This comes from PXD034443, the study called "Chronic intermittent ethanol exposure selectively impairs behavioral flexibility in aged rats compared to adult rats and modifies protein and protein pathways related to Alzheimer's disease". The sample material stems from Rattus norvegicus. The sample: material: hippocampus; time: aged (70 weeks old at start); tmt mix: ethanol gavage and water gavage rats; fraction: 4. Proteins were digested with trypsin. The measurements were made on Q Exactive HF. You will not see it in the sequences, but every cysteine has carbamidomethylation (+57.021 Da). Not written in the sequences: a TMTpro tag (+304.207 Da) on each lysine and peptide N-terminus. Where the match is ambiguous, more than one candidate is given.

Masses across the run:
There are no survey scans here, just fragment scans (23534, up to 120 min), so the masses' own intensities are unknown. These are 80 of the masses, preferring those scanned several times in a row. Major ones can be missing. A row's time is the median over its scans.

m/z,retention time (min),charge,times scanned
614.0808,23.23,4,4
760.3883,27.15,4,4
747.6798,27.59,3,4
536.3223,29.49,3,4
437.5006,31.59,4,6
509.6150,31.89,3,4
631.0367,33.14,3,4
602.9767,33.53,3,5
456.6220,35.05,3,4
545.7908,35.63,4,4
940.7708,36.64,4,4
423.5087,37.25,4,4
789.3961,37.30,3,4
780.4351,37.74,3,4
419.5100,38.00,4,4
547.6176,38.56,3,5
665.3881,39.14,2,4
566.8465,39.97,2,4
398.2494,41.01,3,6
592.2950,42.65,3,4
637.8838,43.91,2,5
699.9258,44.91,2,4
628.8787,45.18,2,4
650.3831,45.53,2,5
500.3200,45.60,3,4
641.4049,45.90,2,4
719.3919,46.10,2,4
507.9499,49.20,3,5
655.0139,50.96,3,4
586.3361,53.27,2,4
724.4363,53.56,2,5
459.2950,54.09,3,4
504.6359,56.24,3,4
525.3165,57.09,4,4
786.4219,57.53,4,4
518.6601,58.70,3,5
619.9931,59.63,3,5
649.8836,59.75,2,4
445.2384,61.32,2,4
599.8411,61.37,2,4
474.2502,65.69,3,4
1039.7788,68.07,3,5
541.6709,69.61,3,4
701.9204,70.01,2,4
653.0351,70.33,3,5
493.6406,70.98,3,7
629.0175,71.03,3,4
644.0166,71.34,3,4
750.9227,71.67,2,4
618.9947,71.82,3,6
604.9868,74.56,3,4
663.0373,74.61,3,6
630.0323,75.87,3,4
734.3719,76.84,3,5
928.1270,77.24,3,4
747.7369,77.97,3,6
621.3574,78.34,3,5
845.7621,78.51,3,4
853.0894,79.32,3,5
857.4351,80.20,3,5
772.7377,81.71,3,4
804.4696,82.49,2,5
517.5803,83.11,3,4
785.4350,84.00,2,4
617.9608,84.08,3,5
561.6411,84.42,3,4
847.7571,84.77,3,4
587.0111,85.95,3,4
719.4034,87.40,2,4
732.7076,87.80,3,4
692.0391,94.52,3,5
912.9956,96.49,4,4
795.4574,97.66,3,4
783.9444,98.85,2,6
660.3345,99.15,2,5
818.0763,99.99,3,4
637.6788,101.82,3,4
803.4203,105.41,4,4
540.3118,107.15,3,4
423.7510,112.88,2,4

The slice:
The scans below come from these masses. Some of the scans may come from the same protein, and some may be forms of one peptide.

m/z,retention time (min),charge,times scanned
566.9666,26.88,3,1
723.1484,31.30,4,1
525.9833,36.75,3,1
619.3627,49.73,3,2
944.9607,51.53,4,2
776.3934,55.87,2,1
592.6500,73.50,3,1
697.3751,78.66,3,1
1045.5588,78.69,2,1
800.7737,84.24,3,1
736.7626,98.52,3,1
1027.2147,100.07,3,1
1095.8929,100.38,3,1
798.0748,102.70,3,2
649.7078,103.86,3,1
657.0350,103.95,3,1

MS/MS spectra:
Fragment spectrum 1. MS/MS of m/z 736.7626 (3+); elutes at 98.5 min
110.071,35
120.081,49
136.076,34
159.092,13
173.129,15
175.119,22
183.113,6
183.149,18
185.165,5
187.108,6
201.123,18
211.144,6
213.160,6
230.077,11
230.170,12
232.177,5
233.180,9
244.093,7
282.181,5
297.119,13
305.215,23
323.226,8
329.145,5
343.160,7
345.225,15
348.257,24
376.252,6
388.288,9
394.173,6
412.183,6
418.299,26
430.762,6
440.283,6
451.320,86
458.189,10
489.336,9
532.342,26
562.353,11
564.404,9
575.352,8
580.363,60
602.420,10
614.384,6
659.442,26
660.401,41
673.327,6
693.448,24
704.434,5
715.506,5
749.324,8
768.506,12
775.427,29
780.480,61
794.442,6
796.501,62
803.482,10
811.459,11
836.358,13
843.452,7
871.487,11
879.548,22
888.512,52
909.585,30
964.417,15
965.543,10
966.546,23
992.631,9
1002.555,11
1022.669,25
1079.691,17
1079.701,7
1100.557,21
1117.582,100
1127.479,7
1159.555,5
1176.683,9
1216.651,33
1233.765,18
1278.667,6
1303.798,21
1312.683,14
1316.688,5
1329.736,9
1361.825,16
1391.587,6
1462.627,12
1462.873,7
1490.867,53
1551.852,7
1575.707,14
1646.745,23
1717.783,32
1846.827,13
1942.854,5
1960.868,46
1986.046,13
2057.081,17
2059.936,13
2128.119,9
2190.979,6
Interpreted peaks: cleaved tag at 305.215, int NDV at 329.145, int N[Deamidated]LN at 343.160, b1 at 418.299, y1 at 451.320, int N[Deamidated]LND at 458.189, b2 at 532.342, y2-H2O at 562.353, y2 at 580.363, b3 at 660.401, y3 at 693.448, b4 at 775.427, y4 at 780.480, b5-NH3 at 871.487, y5 at 879.548, b5 at 888.512, y6 at 992.631, b6 at 1002.555, b7-NH3 at 1100.557, b7 at 1117.582, b8 at 1216.651, b9 at 1329.736
Suggested sequence: LNQN[Deamidated]LNDVLVSLEK (confidence 0.99)
Source protein: Myc box-dependent-interacting protein 1 (Bin1, O08839)

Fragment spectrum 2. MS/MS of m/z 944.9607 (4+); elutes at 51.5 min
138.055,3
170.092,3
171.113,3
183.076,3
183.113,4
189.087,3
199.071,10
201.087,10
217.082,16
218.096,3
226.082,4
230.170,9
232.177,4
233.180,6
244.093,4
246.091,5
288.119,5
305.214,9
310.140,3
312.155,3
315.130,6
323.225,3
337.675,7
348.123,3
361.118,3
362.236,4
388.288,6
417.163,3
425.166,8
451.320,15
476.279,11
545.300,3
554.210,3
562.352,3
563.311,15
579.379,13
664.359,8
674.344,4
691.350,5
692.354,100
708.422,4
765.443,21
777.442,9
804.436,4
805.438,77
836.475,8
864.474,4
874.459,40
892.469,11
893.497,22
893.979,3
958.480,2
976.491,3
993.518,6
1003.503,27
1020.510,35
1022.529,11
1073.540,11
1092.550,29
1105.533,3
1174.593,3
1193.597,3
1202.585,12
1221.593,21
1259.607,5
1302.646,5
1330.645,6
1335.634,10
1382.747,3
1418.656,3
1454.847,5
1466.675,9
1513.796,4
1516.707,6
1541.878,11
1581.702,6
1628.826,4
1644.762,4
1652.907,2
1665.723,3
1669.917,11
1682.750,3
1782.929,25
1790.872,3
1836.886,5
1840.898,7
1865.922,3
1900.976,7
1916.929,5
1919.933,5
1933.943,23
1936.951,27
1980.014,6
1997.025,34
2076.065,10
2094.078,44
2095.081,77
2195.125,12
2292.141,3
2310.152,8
Interpreted peaks: int EA-H2O at 183.076, int SE-CO at 189.087, int SE-H2O at 199.071, int EA at 201.087, int SE at 217.082, int NM-CO at 218.096, int EN-H2O at 226.082, int EN at 244.093, int NM at 246.091, int SEA at 288.119, cleaved tag at 305.214, int PPD at 310.140, int AEN at 315.130, int MDT at 348.123, int NMD at 361.118, b1 at 362.236, int SEAE at 417.163, int PPDD at 425.166, y1 at 451.320, b2 at 476.279, b3-H2O at 545.300, int PPDDE at 554.210, y2-NH3 at 562.352, b3 at 563.311, y2 at 579.379, a4 at 664.359, b4-H2O at 674.344, b4 at 692.354, y3 at 708.422, y4 at 765.443, a5 at 777.442, b5 at 805.438, y5 at 836.475, a6 at 864.474, b6-H2O at 874.459, b6 at 892.469, y6 at 893.497, int PDDESK at 976.491, b7-H2O at 1003.503, b8 at 1092.550, a9 at 1193.597, b9 at 1221.593, precursor 3+ at 1259.607, b10 at 1335.634, y8 at 1454.847, b11 at 1466.675, y9 at 1541.878, b12 at 1581.702, y10-H2O at 1652.907, b13-NH3 at 1665.723, b13 at 1682.750, y12 at 1900.976, y13-H2O at 1980.014, y14 at 2095.081
Suggested sequence: GNSELSEAENMDTPPDDESKEGAGEQK (confidence 0.99)
Source protein: Interleukin enhancer-binding factor 3 (Ilf3, Q9JIL3)

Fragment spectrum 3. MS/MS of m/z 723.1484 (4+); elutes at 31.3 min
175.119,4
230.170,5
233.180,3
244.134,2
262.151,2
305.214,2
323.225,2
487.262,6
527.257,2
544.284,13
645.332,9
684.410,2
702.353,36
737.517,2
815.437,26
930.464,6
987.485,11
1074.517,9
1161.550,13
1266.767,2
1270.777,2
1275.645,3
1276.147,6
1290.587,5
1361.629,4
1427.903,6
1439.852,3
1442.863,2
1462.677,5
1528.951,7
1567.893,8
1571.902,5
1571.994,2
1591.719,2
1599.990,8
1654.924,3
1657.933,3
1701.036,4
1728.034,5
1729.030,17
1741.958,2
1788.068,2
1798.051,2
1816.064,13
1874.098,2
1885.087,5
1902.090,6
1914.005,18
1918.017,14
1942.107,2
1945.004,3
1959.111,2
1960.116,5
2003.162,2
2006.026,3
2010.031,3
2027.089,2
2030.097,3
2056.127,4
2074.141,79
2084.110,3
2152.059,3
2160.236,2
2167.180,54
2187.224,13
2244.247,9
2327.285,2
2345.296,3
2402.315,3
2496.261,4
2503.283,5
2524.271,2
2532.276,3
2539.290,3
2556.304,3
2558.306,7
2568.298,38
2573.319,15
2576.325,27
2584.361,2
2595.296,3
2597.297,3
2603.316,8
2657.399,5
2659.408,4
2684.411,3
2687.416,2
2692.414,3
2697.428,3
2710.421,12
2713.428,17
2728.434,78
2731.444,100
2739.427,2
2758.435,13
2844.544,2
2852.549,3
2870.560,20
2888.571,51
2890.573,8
Interpreted peaks: y1 at 175.119, y4 2+ at 244.134, y2 at 262.151, cleaved tag at 305.214, y4 at 487.262, y5-NH3 at 527.257, y5 at 544.284, y6 at 645.332, y7 at 702.353, b1 at 737.517, y8 at 815.437, y9 at 930.464, y10 at 987.485, y11 at 1074.517, y12 at 1161.550, y13 at 1290.587, y14 at 1361.629, b4 at 1427.903, y15 at 1462.677, b5 at 1528.951, a6 at 1571.994, y16 at 1591.719, b6 at 1599.990, a7 at 1701.036, b7 at 1729.030, a8 at 1788.068, b8-H2O at 1798.051, b8 at 1816.064, b9-H2O at 1885.087, b10-H2O at 1942.107, b10 at 1960.116, b18-H2O at 2697.428
Suggested sequence: KKEETAESSGDLGTGPQSR (confidence 0.99)
Source protein: Solute carrier family 35, member F3 (Slc35f3, M0RA35)

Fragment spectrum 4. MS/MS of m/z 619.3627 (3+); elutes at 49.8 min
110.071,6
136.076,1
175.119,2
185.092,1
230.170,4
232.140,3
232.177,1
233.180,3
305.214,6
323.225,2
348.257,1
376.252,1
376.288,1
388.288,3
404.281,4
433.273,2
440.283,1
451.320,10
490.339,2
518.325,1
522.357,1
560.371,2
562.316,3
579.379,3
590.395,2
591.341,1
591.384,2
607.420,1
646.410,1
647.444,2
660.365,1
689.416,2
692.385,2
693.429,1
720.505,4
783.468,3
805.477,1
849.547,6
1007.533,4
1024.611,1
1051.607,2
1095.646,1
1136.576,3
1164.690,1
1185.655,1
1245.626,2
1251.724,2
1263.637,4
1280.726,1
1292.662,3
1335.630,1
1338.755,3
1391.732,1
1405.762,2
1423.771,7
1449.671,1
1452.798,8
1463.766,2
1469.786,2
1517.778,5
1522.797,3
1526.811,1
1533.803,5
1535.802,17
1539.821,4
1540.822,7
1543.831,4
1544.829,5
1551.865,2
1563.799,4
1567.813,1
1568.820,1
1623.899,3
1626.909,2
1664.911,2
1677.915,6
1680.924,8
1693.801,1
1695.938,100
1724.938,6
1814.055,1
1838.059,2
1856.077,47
Interpreted peaks: cleaved tag at 305.214, a1 at 376.288, b1 at 404.281, y1 at 451.320, b2 at 518.325, y2-NH3 at 590.395, y2 at 607.420, b4 at 692.385, y3 at 720.505, b5 at 805.477, y4 at 849.547, b7 at 1007.533, y6 at 1051.607, b8 at 1136.576, y7 at 1164.690, y8 at 1251.724, y9 at 1338.755, b10 at 1405.762, y10 at 1452.798, precursor at 1856.077
Suggested sequence: VNSSLSDELRK (confidence 0.99)
Source protein: ARF GTPase-activating protein GIT1 (Git1, Q9Z272)

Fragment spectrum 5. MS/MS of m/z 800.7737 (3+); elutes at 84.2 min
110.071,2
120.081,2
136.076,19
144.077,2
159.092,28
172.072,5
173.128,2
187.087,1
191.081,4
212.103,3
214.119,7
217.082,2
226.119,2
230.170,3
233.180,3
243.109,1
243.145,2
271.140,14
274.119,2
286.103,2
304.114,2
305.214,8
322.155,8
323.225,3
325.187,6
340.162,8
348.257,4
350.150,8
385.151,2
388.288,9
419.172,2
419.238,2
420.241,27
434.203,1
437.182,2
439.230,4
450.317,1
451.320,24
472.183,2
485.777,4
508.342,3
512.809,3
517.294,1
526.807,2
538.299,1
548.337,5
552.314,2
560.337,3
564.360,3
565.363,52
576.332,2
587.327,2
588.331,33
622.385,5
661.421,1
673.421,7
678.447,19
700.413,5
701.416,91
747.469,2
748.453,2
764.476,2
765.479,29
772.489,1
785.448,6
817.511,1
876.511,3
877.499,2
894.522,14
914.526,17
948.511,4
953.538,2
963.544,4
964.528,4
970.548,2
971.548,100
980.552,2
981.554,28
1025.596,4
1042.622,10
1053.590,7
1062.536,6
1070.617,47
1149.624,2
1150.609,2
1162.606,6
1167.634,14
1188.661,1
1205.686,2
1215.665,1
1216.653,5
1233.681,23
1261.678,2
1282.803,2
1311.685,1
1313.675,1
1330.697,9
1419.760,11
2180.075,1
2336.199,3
Interpreted peaks: Imm-Y at 136.076, int NG-CO at 144.077, Imm-W at 159.092, int NG at 172.072, int VN at 214.119, int SE at 217.082, int VNG at 271.140, int WS at 274.119, int SES-H2O at 286.103, int SES at 304.114, cleaved tag at 305.214, int YW-CO at 322.155, int YW at 350.150, int YWS-H2O at 419.172, b1 at 420.241, int NGVY at 434.203, int YWS at 437.182, y1 at 451.320, b2 at 517.294, y2-NH3 at 548.337, int PAIVNG at 552.314, a3 at 560.337, y2 at 565.363, b3 at 588.331, y3-NH3 at 661.421, a4 at 673.421, y3 at 678.447, b4 at 701.416, y4-H2O at 747.469, y4-NH3 at 748.453, y4 at 765.479, y5-H2O at 876.511, y5-NH3 at 877.499, y5 at 894.522, b6 at 914.526, b7-H2O at 953.538, y6-H2O at 963.544, y6-NH3 at 964.528, b7 at 971.548, y6 at 981.554, a8 at 1042.622, b8-NH3 at 1053.590, b8 at 1070.617, y7-H2O at 1149.624, y7-NH3 at 1150.609, y7 at 1167.634, a9 at 1205.686, b9-H2O at 1215.665, b9-NH3 at 1216.653, b9 at 1233.681, y8-NH3 at 1313.675, y8 at 1330.697, b10 at 1419.760
Suggested sequence: DPAIVNGVYWSESLNK (confidence 0.99)
Source protein: Voltage-dependent calcium channel subunit alpha-2/delta-3 (Cacna2d3, Q8CFG5)

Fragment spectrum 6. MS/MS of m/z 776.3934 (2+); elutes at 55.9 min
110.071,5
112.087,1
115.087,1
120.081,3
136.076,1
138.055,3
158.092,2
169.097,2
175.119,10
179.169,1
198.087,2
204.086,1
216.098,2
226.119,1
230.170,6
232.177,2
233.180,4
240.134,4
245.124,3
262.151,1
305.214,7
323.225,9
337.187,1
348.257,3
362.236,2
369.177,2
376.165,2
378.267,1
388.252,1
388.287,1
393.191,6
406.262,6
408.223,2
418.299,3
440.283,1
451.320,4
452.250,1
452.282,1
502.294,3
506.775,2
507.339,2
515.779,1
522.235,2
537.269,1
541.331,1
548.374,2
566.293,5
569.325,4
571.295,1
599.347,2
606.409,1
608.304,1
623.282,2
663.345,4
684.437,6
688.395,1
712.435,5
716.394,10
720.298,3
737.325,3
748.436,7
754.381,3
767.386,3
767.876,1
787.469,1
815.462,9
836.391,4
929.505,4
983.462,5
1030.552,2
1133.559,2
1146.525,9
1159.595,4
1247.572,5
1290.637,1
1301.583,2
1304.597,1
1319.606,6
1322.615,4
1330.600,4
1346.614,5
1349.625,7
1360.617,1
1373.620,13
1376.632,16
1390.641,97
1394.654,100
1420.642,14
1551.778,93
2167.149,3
Interpreted peaks: Imm-R-NH3 at 112.087, Imm-F at 120.081, Imm-Y at 136.076, y1-NH3 at 158.092, y1 at 175.119, y2-NH3 at 245.124, y2 at 262.151, cleaved tag at 305.214, y3-NH3 at 376.165, a1 at 378.267, y3 at 393.191, b1 at 406.262, y4 at 522.235, a2 at 541.331, b2 at 569.325, y5 at 623.282, a3 at 688.395, b3 at 716.394, y6-NH3 at 720.298, y6 at 737.325, precursor-H2O 2+ at 767.386, precursor-NH3 2+ at 767.876, a4 at 787.469, b4 at 815.462, y7 at 836.391, b5 at 929.505, y8 at 983.462, b6 at 1030.552, y9 at 1146.525, b7 at 1159.595, b8 at 1290.637, precursor at 1551.778
Suggested sequence: TYFVNTEMSR (confidence 0.99)
Source protein: Adenylate cyclase type 2 (Adcy2, P26769)

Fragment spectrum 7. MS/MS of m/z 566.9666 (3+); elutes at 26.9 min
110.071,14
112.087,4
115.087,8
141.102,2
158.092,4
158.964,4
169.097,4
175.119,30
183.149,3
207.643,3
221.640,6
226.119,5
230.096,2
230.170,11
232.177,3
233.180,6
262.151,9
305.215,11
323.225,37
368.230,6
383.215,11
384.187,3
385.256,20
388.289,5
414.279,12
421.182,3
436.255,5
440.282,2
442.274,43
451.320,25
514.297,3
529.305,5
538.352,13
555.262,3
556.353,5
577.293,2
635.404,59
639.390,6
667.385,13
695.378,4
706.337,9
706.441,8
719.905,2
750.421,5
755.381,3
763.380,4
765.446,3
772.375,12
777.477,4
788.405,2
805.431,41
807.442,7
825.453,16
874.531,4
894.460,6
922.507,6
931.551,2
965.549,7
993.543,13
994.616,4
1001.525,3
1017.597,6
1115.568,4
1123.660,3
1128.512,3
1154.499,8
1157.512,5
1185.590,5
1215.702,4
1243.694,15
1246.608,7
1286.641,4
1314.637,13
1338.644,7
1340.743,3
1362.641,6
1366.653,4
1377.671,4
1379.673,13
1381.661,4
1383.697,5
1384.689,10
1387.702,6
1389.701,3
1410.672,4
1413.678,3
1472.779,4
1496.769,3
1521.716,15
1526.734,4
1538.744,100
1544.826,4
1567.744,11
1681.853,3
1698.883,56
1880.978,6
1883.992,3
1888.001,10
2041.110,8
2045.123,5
Interpreted peaks: Imm-H at 110.071, Imm-R-NH3 at 112.087, y1-NH3 at 158.092, y1 at 175.119, cleaved tag at 305.215, y3-NH3 at 368.230, y3 at 385.256, b1 at 436.255, y4 at 514.297, y7-NH3 at 788.405, y7 at 805.431, b5 at 894.460, y9-NH3 at 1001.525, y10-NH3 at 1115.568, b8 at 1185.590, y11-NH3 at 1246.608, a9 at 1286.641, b9 at 1314.637, precursor at 1698.883
Suggested sequence: MMNGRPGHEPLR (confidence 0.99)
Source protein: NADH dehydrogenase [ubiquinone] 1 subunit C2 (Ndufc2, A6I691)

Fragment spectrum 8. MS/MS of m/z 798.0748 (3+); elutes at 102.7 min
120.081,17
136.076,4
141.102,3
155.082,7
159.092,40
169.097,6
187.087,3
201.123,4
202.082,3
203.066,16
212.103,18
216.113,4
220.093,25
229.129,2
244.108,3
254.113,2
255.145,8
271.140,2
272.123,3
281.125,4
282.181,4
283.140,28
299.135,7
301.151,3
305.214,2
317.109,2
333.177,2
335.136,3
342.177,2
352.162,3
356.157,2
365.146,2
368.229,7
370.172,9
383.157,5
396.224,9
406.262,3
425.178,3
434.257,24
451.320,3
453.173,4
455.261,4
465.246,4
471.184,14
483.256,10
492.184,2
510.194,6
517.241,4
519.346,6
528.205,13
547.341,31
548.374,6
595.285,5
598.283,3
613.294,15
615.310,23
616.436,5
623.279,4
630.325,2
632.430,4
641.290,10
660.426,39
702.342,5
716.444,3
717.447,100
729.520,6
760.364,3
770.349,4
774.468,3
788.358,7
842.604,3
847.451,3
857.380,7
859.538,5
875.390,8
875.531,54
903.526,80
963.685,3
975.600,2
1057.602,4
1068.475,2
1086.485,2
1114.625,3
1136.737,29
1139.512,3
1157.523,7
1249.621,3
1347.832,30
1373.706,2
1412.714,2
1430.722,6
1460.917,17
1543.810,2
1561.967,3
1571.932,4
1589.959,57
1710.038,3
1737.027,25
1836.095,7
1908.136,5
Interpreted peaks: Imm-F at 120.081, int PG at 155.082, Imm-W at 159.092, int IS at 201.123, y2-H2O at 202.082, y2-NH3 at 203.066, int PGG at 212.103, int GW-CO at 216.113, y2 at 220.093, int GW at 244.108, int PGGA at 283.140, int PGGS at 299.135, cleaved tag at 305.214, int GSGD at 317.109, y3 at 333.177, int PGGSG at 356.157, int PGGAI at 396.224, a1 at 406.262, b1 at 434.257, int PGGSGD at 471.184, int PGGAIS at 483.256, a2 at 519.346, b2 at 547.341, y7-NH3 at 598.283, y7 at 615.310, a3 at 632.430, b3 at 660.426, y8 at 702.342, b4 at 717.447, a5 at 875.531, b5 at 903.526, b7 at 1057.602, b8 at 1114.625, b11 at 1373.706, b12-H2O at 1412.714, b12 at 1430.722, b13 at 1543.810
Suggested sequence: EIIGWPGGSGDGIFSPGGAISN (confidence 0.99)
Source protein: Glutamate decarboxylase 2 (Gad2, Q05683)

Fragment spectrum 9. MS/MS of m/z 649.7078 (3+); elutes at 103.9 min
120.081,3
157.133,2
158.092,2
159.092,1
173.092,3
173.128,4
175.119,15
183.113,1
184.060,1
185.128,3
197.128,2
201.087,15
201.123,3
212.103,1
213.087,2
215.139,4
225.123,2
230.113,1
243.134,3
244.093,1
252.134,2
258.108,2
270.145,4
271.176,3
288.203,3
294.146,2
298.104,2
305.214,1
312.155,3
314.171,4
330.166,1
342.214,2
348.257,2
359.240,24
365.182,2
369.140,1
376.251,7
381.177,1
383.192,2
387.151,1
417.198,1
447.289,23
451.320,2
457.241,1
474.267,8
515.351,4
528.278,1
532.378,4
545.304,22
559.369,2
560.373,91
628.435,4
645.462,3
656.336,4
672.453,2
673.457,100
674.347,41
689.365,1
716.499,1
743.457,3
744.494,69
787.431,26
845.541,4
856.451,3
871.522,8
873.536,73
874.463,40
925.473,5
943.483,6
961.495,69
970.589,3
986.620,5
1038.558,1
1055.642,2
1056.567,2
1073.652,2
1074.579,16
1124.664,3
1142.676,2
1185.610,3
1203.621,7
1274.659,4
Interpreted peaks: int AL-CO at 157.133, y1-NH3 at 158.092, int AE-CO at 173.092, int LS-CO at 173.128, y1 at 175.119, int LS-H2O at 183.113, int AL at 185.128, int AE at 201.087, int LS at 201.123, int EL-CO at 215.139, int EL-H2O at 225.123, int EL at 243.134, int ADA at 258.108, y2-NH3 at 271.176, y2 at 288.203, cleaved tag at 305.214, int ELS-H2O at 312.155, int LAE at 314.171, int ELS at 330.166, y3-NH3 at 342.214, a1 at 348.257, y3 at 359.240, b1 at 376.251, int EADA at 387.151, int ELSS at 417.198, b2 at 447.289, y4-NH3 at 457.241, y4 at 474.267, y5-NH3 at 528.278, a3 at 532.378, y5 at 545.304, b3 at 560.373, a4 at 645.462, y6-H2O at 656.336, b4 at 673.457, y6 at 674.347, a5 at 716.499, b5 at 744.494, y7 at 787.431, a6 at 845.541, y8-H2O at 856.451, b6 at 873.536, y8 at 874.463, y9-H2O at 943.483, y9 at 961.495, b7 at 986.620, b8-H2O at 1055.642, y10-H2O at 1056.567, b8 at 1073.652, y10 at 1074.579, b9-H2O at 1142.676, y11-H2O at 1185.610, y11 at 1203.621, y12 at 1274.659
Suggested sequence: AALLAELSSLEADALR (confidence 0.99)
Source protein: UDP-N-acetylhexosamine pyrophosphorylase-like protein 1 (Uap1l1, B5DEH4)

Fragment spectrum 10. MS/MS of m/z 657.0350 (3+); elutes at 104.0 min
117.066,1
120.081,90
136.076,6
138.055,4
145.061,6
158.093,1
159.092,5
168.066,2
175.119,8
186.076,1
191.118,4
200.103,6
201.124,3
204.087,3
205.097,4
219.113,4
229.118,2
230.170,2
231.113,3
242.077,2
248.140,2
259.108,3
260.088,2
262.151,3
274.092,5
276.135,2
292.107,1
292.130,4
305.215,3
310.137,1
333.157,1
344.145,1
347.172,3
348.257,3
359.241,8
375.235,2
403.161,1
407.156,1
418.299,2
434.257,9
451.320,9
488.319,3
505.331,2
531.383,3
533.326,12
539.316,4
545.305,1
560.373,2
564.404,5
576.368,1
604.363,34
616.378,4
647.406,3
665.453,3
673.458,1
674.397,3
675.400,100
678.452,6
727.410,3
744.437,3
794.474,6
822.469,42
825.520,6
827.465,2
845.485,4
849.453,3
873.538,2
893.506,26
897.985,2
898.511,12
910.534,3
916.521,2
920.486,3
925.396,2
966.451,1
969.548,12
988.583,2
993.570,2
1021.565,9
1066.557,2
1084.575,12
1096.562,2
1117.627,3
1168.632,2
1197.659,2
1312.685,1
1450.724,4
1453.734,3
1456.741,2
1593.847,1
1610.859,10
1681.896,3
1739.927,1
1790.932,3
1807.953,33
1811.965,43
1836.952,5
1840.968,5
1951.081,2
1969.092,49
Interpreted peaks: y1-NH3 at 158.093, y1 at 175.119, cleaved tag at 305.215, a1 at 348.257, y3 at 359.241, y5 at 545.305, b3 at 560.373, b4 at 673.458, b6 at 873.538, y9-NH3 at 966.451, y10 at 1096.562, y15 at 1593.847, b13 at 1610.859, b14 at 1681.896, precursor at 1969.092
Suggested sequence: AALLAELSSLEADALR, carrying a sodium ion in place of a proton (+21.982 Da) at an undetermined site (confidence 0.35)
Source protein: UDP-N-acetylhexosamine pyrophosphorylase-like protein 1 (Uap1l1, B5DEH4), if the peptide is right

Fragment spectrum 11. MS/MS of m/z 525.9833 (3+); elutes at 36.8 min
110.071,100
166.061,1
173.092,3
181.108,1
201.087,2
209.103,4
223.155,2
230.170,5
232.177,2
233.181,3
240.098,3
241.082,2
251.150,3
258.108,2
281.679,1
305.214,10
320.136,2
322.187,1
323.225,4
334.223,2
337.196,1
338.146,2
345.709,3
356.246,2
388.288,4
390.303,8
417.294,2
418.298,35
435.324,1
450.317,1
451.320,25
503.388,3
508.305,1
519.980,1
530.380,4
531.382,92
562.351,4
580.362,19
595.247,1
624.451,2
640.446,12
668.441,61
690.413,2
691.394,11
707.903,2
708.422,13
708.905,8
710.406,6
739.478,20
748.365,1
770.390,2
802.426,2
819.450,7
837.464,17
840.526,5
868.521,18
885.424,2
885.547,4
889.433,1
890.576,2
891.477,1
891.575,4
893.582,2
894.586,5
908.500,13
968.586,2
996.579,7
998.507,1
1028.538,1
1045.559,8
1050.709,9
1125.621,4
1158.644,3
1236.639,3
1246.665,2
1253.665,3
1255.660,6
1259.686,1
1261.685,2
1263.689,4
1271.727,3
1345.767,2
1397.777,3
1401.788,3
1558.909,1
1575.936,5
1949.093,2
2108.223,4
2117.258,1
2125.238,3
Interpreted peaks: Imm-H at 110.071, int AE-CO at 173.092, int HA-CO at 181.108, int AE at 201.087, int HA at 209.103, int LH-CO at 223.155, int EQ-H2O at 240.098, int LH at 251.150, int EQ at 258.108, y2-H2O 2+ at 281.679, cleaved tag at 305.214, int HAE-H2O at 320.136, int LHA at 322.187, int HAE at 338.146, y3-H2O 2+ at 345.709, a1 at 390.303, b1 at 418.298, y1 at 451.320, a2 at 503.388, precursor-H2O 3+ at 519.980, b2 at 531.382, y2-H2O at 562.351, y2 at 580.362, a3 at 640.446, b3 at 668.441, y3-H2O at 690.413, y3-NH3 at 691.394, y3 at 708.422, b4 at 739.478, y4-H2O at 819.450, y4 at 837.464, a5 at 840.526, b5 at 868.521, y5-NH3 at 891.477, y5 at 908.500, a6 at 968.586, b6 at 996.579, y6-NH3 at 1028.538, y6 at 1045.559, b7 at 1125.621, y7 at 1158.644, precursor at 1575.936
Suggested sequence: ILHAEQEK (confidence 0.99)
Source protein: peptidylprolyl isomerase (Fkbp15, A0A8I6A7U0)

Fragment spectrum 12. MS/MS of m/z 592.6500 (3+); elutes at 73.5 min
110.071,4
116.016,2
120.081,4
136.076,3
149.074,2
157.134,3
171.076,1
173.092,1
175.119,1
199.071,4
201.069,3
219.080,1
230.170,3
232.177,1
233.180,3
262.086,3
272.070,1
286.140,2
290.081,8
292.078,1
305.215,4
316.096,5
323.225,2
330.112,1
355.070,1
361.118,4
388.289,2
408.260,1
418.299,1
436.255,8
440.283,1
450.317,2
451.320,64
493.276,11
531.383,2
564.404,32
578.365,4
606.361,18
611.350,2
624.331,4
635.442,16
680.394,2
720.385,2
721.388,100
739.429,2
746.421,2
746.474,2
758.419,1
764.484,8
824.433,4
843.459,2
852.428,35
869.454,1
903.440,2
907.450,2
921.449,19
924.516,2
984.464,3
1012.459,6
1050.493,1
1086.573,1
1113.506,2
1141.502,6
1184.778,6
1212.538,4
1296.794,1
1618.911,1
Interpreted peaks: int CE-CO at 262.086, int CE-H2O at 272.070, int GLD at 286.140, int CE at 290.081, int MC at 292.078, cleaved tag at 305.215, int CEA at 361.118, a1 at 408.260, b1 at 436.255, y1 at 451.320, b2 at 493.276, y2 at 564.404, a3 at 578.365, b3 at 606.361, y3 at 635.442, b4 at 721.388, y4-H2O at 746.474, y4 at 764.484, a5 at 824.433, b5 at 852.428, y5 at 924.516, a6 at 984.464, b6 at 1012.459, a7 at 1113.506, b7 at 1141.502, b8 at 1212.538
Suggested sequence: MGLDMCEAIK (confidence 0.99)
Source protein: Adenylate cyclase type 2 (Adcy2, P26769)

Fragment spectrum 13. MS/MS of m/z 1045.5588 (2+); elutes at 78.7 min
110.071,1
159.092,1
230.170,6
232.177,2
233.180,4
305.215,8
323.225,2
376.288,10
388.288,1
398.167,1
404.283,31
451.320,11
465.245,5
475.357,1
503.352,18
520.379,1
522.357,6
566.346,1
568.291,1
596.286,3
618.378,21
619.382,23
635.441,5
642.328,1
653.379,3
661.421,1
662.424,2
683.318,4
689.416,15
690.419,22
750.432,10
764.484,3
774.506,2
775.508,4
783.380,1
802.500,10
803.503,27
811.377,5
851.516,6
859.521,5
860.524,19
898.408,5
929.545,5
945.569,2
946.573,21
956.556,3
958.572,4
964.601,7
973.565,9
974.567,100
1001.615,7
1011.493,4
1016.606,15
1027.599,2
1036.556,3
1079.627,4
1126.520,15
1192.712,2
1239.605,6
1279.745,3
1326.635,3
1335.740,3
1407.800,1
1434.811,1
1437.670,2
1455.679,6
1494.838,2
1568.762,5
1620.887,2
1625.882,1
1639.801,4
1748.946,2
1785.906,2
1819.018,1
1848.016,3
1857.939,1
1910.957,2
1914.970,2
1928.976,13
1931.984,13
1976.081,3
Interpreted peaks: cleaved tag at 305.215, y1 at 451.320, b1 at 465.245, y2 at 522.357, a2 at 568.291, b2 at 596.286, y3 at 635.441, b3 at 683.318, y4 at 764.484, a4 at 783.380, b4 at 811.377, y5 at 851.516, b5 at 898.408, y6 at 964.601, b6 at 1011.493, precursor-H2O 2+ at 1036.556, y7 at 1079.627, b7 at 1126.520, y8 at 1192.712, b8 at 1239.605, y9 at 1279.745, b9 at 1326.635, y10 at 1407.800, b10-H2O at 1437.670, b10 at 1455.679, y11 at 1494.838, b11 at 1568.762, y12 at 1625.882, b12 at 1639.801
Suggested sequence: CMSQSLDLSELAK (confidence 0.99)
Source protein: ARF GTPase-activating protein GIT1 (Git1, Q9Z272)

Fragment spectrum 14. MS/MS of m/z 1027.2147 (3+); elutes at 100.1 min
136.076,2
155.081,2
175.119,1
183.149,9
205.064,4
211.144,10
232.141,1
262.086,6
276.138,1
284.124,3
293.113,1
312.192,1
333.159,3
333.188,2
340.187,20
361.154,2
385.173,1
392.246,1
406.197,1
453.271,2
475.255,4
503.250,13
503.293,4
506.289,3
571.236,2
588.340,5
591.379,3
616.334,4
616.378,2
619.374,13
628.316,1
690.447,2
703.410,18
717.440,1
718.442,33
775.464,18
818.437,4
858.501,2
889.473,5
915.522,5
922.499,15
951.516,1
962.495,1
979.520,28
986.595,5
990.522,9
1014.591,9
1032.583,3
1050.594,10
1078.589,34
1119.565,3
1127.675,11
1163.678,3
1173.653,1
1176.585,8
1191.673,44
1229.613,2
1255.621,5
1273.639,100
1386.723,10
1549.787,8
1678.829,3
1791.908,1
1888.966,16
Interpreted peaks: Imm-Y at 136.076, int PG at 155.081, y1 at 175.119, int IP-CO at 183.149, int GM[Oxidation] at 205.064, int IP at 211.144, y2 at 232.141, int GM[Oxidation]G at 262.086, int PGE at 284.124, int EY at 293.113, y3 at 333.188, int PLE at 340.187, int VGM[Oxidation]G at 361.154, int PGET at 385.173, b1 at 392.246, int LEY at 406.197, int IPLE at 453.271, int PLEY at 503.250, y5 at 503.293, b2 at 506.289, int PGETAD at 571.236, a3 at 591.379, int PLEYL at 616.334, y6 at 616.378, b3 at 619.374, y13-H2O 2+ at 628.316, a4 at 690.447, y7 at 703.410, b4 at 718.442, b5 at 775.464, y8 at 818.437, b6-CH4SO at 858.501, y9 at 889.473, b7-CH4SO at 915.522, b6 at 922.499, b7-NH3 at 962.495, b7 at 979.520, y10 at 990.522, b8-CH4SO at 1014.591, a8 at 1050.594, b8 at 1078.589, y11 at 1119.565, b9-CH4SO at 1127.675, a9 at 1163.678, b9-H2O at 1173.653, y12 at 1176.585, b9 at 1191.673, y13-H2O at 1255.621, y13 at 1273.639, y14 at 1386.723, y15 at 1549.787, y16 at 1678.829, y17 at 1791.908, y18 at 1888.966
Suggested sequence: SNLVGM[Oxidation]GVIPLEYLPGETADSLGLTGR (confidence 0.99)
Source protein: Aconitase 1 (Aco1, A0A8I5ZLC2)

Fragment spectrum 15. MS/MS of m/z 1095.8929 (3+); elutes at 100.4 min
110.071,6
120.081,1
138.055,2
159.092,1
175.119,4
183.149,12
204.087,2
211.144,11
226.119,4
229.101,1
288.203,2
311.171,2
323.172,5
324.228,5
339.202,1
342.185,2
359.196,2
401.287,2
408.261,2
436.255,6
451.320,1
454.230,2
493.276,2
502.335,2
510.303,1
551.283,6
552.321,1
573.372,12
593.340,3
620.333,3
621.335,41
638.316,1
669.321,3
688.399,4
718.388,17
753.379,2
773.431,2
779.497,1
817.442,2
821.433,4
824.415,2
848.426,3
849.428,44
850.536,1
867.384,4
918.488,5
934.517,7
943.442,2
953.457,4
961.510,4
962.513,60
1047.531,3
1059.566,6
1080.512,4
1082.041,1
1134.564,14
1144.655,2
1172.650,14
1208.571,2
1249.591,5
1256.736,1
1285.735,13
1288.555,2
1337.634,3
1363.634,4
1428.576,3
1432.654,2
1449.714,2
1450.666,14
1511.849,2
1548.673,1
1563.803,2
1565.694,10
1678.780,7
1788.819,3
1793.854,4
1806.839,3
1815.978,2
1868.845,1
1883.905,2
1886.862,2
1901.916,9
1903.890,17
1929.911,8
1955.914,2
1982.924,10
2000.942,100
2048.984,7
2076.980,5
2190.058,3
Interpreted peaks: y1 at 175.119, int LP-CO at 183.149, int LP at 211.144, int QP at 226.119, int PM at 229.101, y2 at 288.203, int PPQ at 323.172, int LPI at 324.228, int PQL at 339.202, int PML at 342.185, y3 at 401.287, a1 at 408.261, b1 at 436.255, int PQLD at 454.230, b2 at 493.276, y4 at 502.335, int PPQLD at 551.283, int PMLPI at 552.321, y5 at 573.372, a3 at 593.340, b3 at 621.335, int PPQLDS at 638.316, y6 at 688.399, b4 at 718.388, y7 at 817.442, a5 at 821.433, b5 at 849.428, y8 at 918.488, a6 at 934.517, y17-H2O 2+ at 943.442, b6 at 962.513, y9 at 1047.531, b7 at 1059.566, y10 at 1134.564, a8 at 1144.655, b8 at 1172.650, y11 at 1249.591, b9 at 1285.735, y12 at 1363.634, y13-H2O at 1432.654, y13 at 1450.666, y14-NH3 at 1548.673, y14 at 1565.694, y15 at 1678.780, y16-H2O at 1788.819, y16 at 1806.839, y17-NH3 at 1886.862, y17 at 1903.890, y18-H2O at 1982.924, y18 at 2000.942
Suggested sequence: MGQPMLPILPPQLDSNDSETEDATLLR (confidence 0.99)
Source protein: peptidylprolyl isomerase (Fkbp15, A0A8I6A7U0)

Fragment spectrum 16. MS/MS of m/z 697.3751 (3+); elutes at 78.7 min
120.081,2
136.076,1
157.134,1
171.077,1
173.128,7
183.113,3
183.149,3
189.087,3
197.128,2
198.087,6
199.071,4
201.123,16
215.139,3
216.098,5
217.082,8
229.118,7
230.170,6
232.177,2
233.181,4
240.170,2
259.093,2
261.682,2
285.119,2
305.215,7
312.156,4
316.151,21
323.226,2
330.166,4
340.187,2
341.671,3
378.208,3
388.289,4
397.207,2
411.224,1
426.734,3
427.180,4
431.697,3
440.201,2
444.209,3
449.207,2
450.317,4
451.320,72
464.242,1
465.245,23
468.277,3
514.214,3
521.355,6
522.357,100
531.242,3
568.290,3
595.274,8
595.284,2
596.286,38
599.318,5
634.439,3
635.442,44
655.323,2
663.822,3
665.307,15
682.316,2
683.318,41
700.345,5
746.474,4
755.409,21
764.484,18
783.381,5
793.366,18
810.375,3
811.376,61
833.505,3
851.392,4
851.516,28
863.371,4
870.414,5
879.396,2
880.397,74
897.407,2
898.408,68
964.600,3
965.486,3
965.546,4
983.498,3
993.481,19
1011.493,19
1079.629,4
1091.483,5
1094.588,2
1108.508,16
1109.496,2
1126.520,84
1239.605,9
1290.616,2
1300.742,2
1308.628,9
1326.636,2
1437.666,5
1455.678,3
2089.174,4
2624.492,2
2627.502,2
The same neutral mass as scan 13, in a different charge state and at about the same time. Recurring here: that scan's b10, y1, y2, y3, y4, y5, y6 and y7.
Interpreted peaks: int SL-CO at 173.128, int SL-H2O at 183.113, int SE-CO at 189.087, int SQ-H2O at 198.087, int SE-H2O at 199.071, int SL at 201.123, int SQ at 216.098, int SE at 217.082, int LD at 229.118, y2 2+ at 261.682, cleaved tag at 305.215, int LSE-H2O at 312.156, int SLD at 316.151, int LSE at 330.166, int QSLD at 444.209, y1 at 451.320, b1 at 465.245, y2 at 522.357, a2 at 568.290, b2 at 596.286, y3 at 635.442, a3 at 655.323, b3-H2O at 665.307, b3 at 683.318, y4-H2O at 746.474, y4 at 764.484, a4 at 783.381, b4-H2O at 793.366, b4 at 811.376, y5-H2O at 833.505, y5 at 851.516, a5 at 870.414, b5-H2O at 880.397, b5 at 898.408, y6 at 964.600, a6 at 983.498, b6-H2O at 993.481, b6 at 1011.493, y7 at 1079.629, b7-H2O at 1108.508, b7-NH3 at 1109.496, b7 at 1126.520, b8 at 1239.605, b9-H2O at 1308.628, b9 at 1326.636, b10-H2O at 1437.666, b10 at 1455.678
Suggested sequence: CMSQSLDLSELAK (confidence 0.99)
Source protein: ARF GTPase-activating protein GIT1 (Git1, Q9Z272)

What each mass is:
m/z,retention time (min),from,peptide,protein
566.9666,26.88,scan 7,MMNGRPGHEPLR,Ndufc2
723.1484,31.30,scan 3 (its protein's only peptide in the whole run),KKEETAESSGDLGTGPQSR,Slc35f3 (rests on one peptide)
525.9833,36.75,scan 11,ILHAEQEK,Fkbp15
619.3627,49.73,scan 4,VNSSLSDELRK,Git1
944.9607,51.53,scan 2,GNSELSEAENMDTPPDDESKEGAGEQK,Ilf3
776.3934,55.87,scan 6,TYFVNTEMSR,Adcy2
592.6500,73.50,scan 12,MGLDMCEAIK,Adcy2
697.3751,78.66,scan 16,CMSQSLDLSELAK,Git1
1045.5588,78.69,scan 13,CMSQSLDLSELAK,Git1
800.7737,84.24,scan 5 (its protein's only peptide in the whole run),DPAIVNGVYWSESLNK,Cacna2d3 (rests on one peptide)
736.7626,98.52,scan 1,LNQN[Deamidated]LNDVLVSLEK,Bin1
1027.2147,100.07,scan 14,SNLVGM[Oxidation]GVIPLEYLPGETADSLGLTGR,Aco1
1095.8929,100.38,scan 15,MGQPMLPILPPQLDSNDSETEDATLLR,Fkbp15
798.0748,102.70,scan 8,EIIGWPGGSGDGIFSPGGAISN,Gad2
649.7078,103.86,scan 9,AALLAELSSLEADALR,Uap1l1
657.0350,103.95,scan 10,AALLAELSSLEADALR with a sodium ion in place of a proton (+21.982 Da); the site is not settled (only a guess),"Uap1l1, if the peptide is right"

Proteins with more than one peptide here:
- Scans 4, 13 and 16: 2 peptides of ARF GTPase-activating protein GIT1 (Git1, Q9Z272). These scans cover residues 259-271 and 455-465 of its 770 residues.
- Scans 6 and 12: 2 peptides of Adenylate cyclase type 2 (Adcy2, P26769). These scans cover residues 360-369 and 1072-1081 of its 1090 residues.
- Scans 11 and 15: 2 peptides of peptidylprolyl isomerase (Fkbp15, A0A8I6A7U0). These scans cover residues 371-397 and 631-638 of its 1215 residues.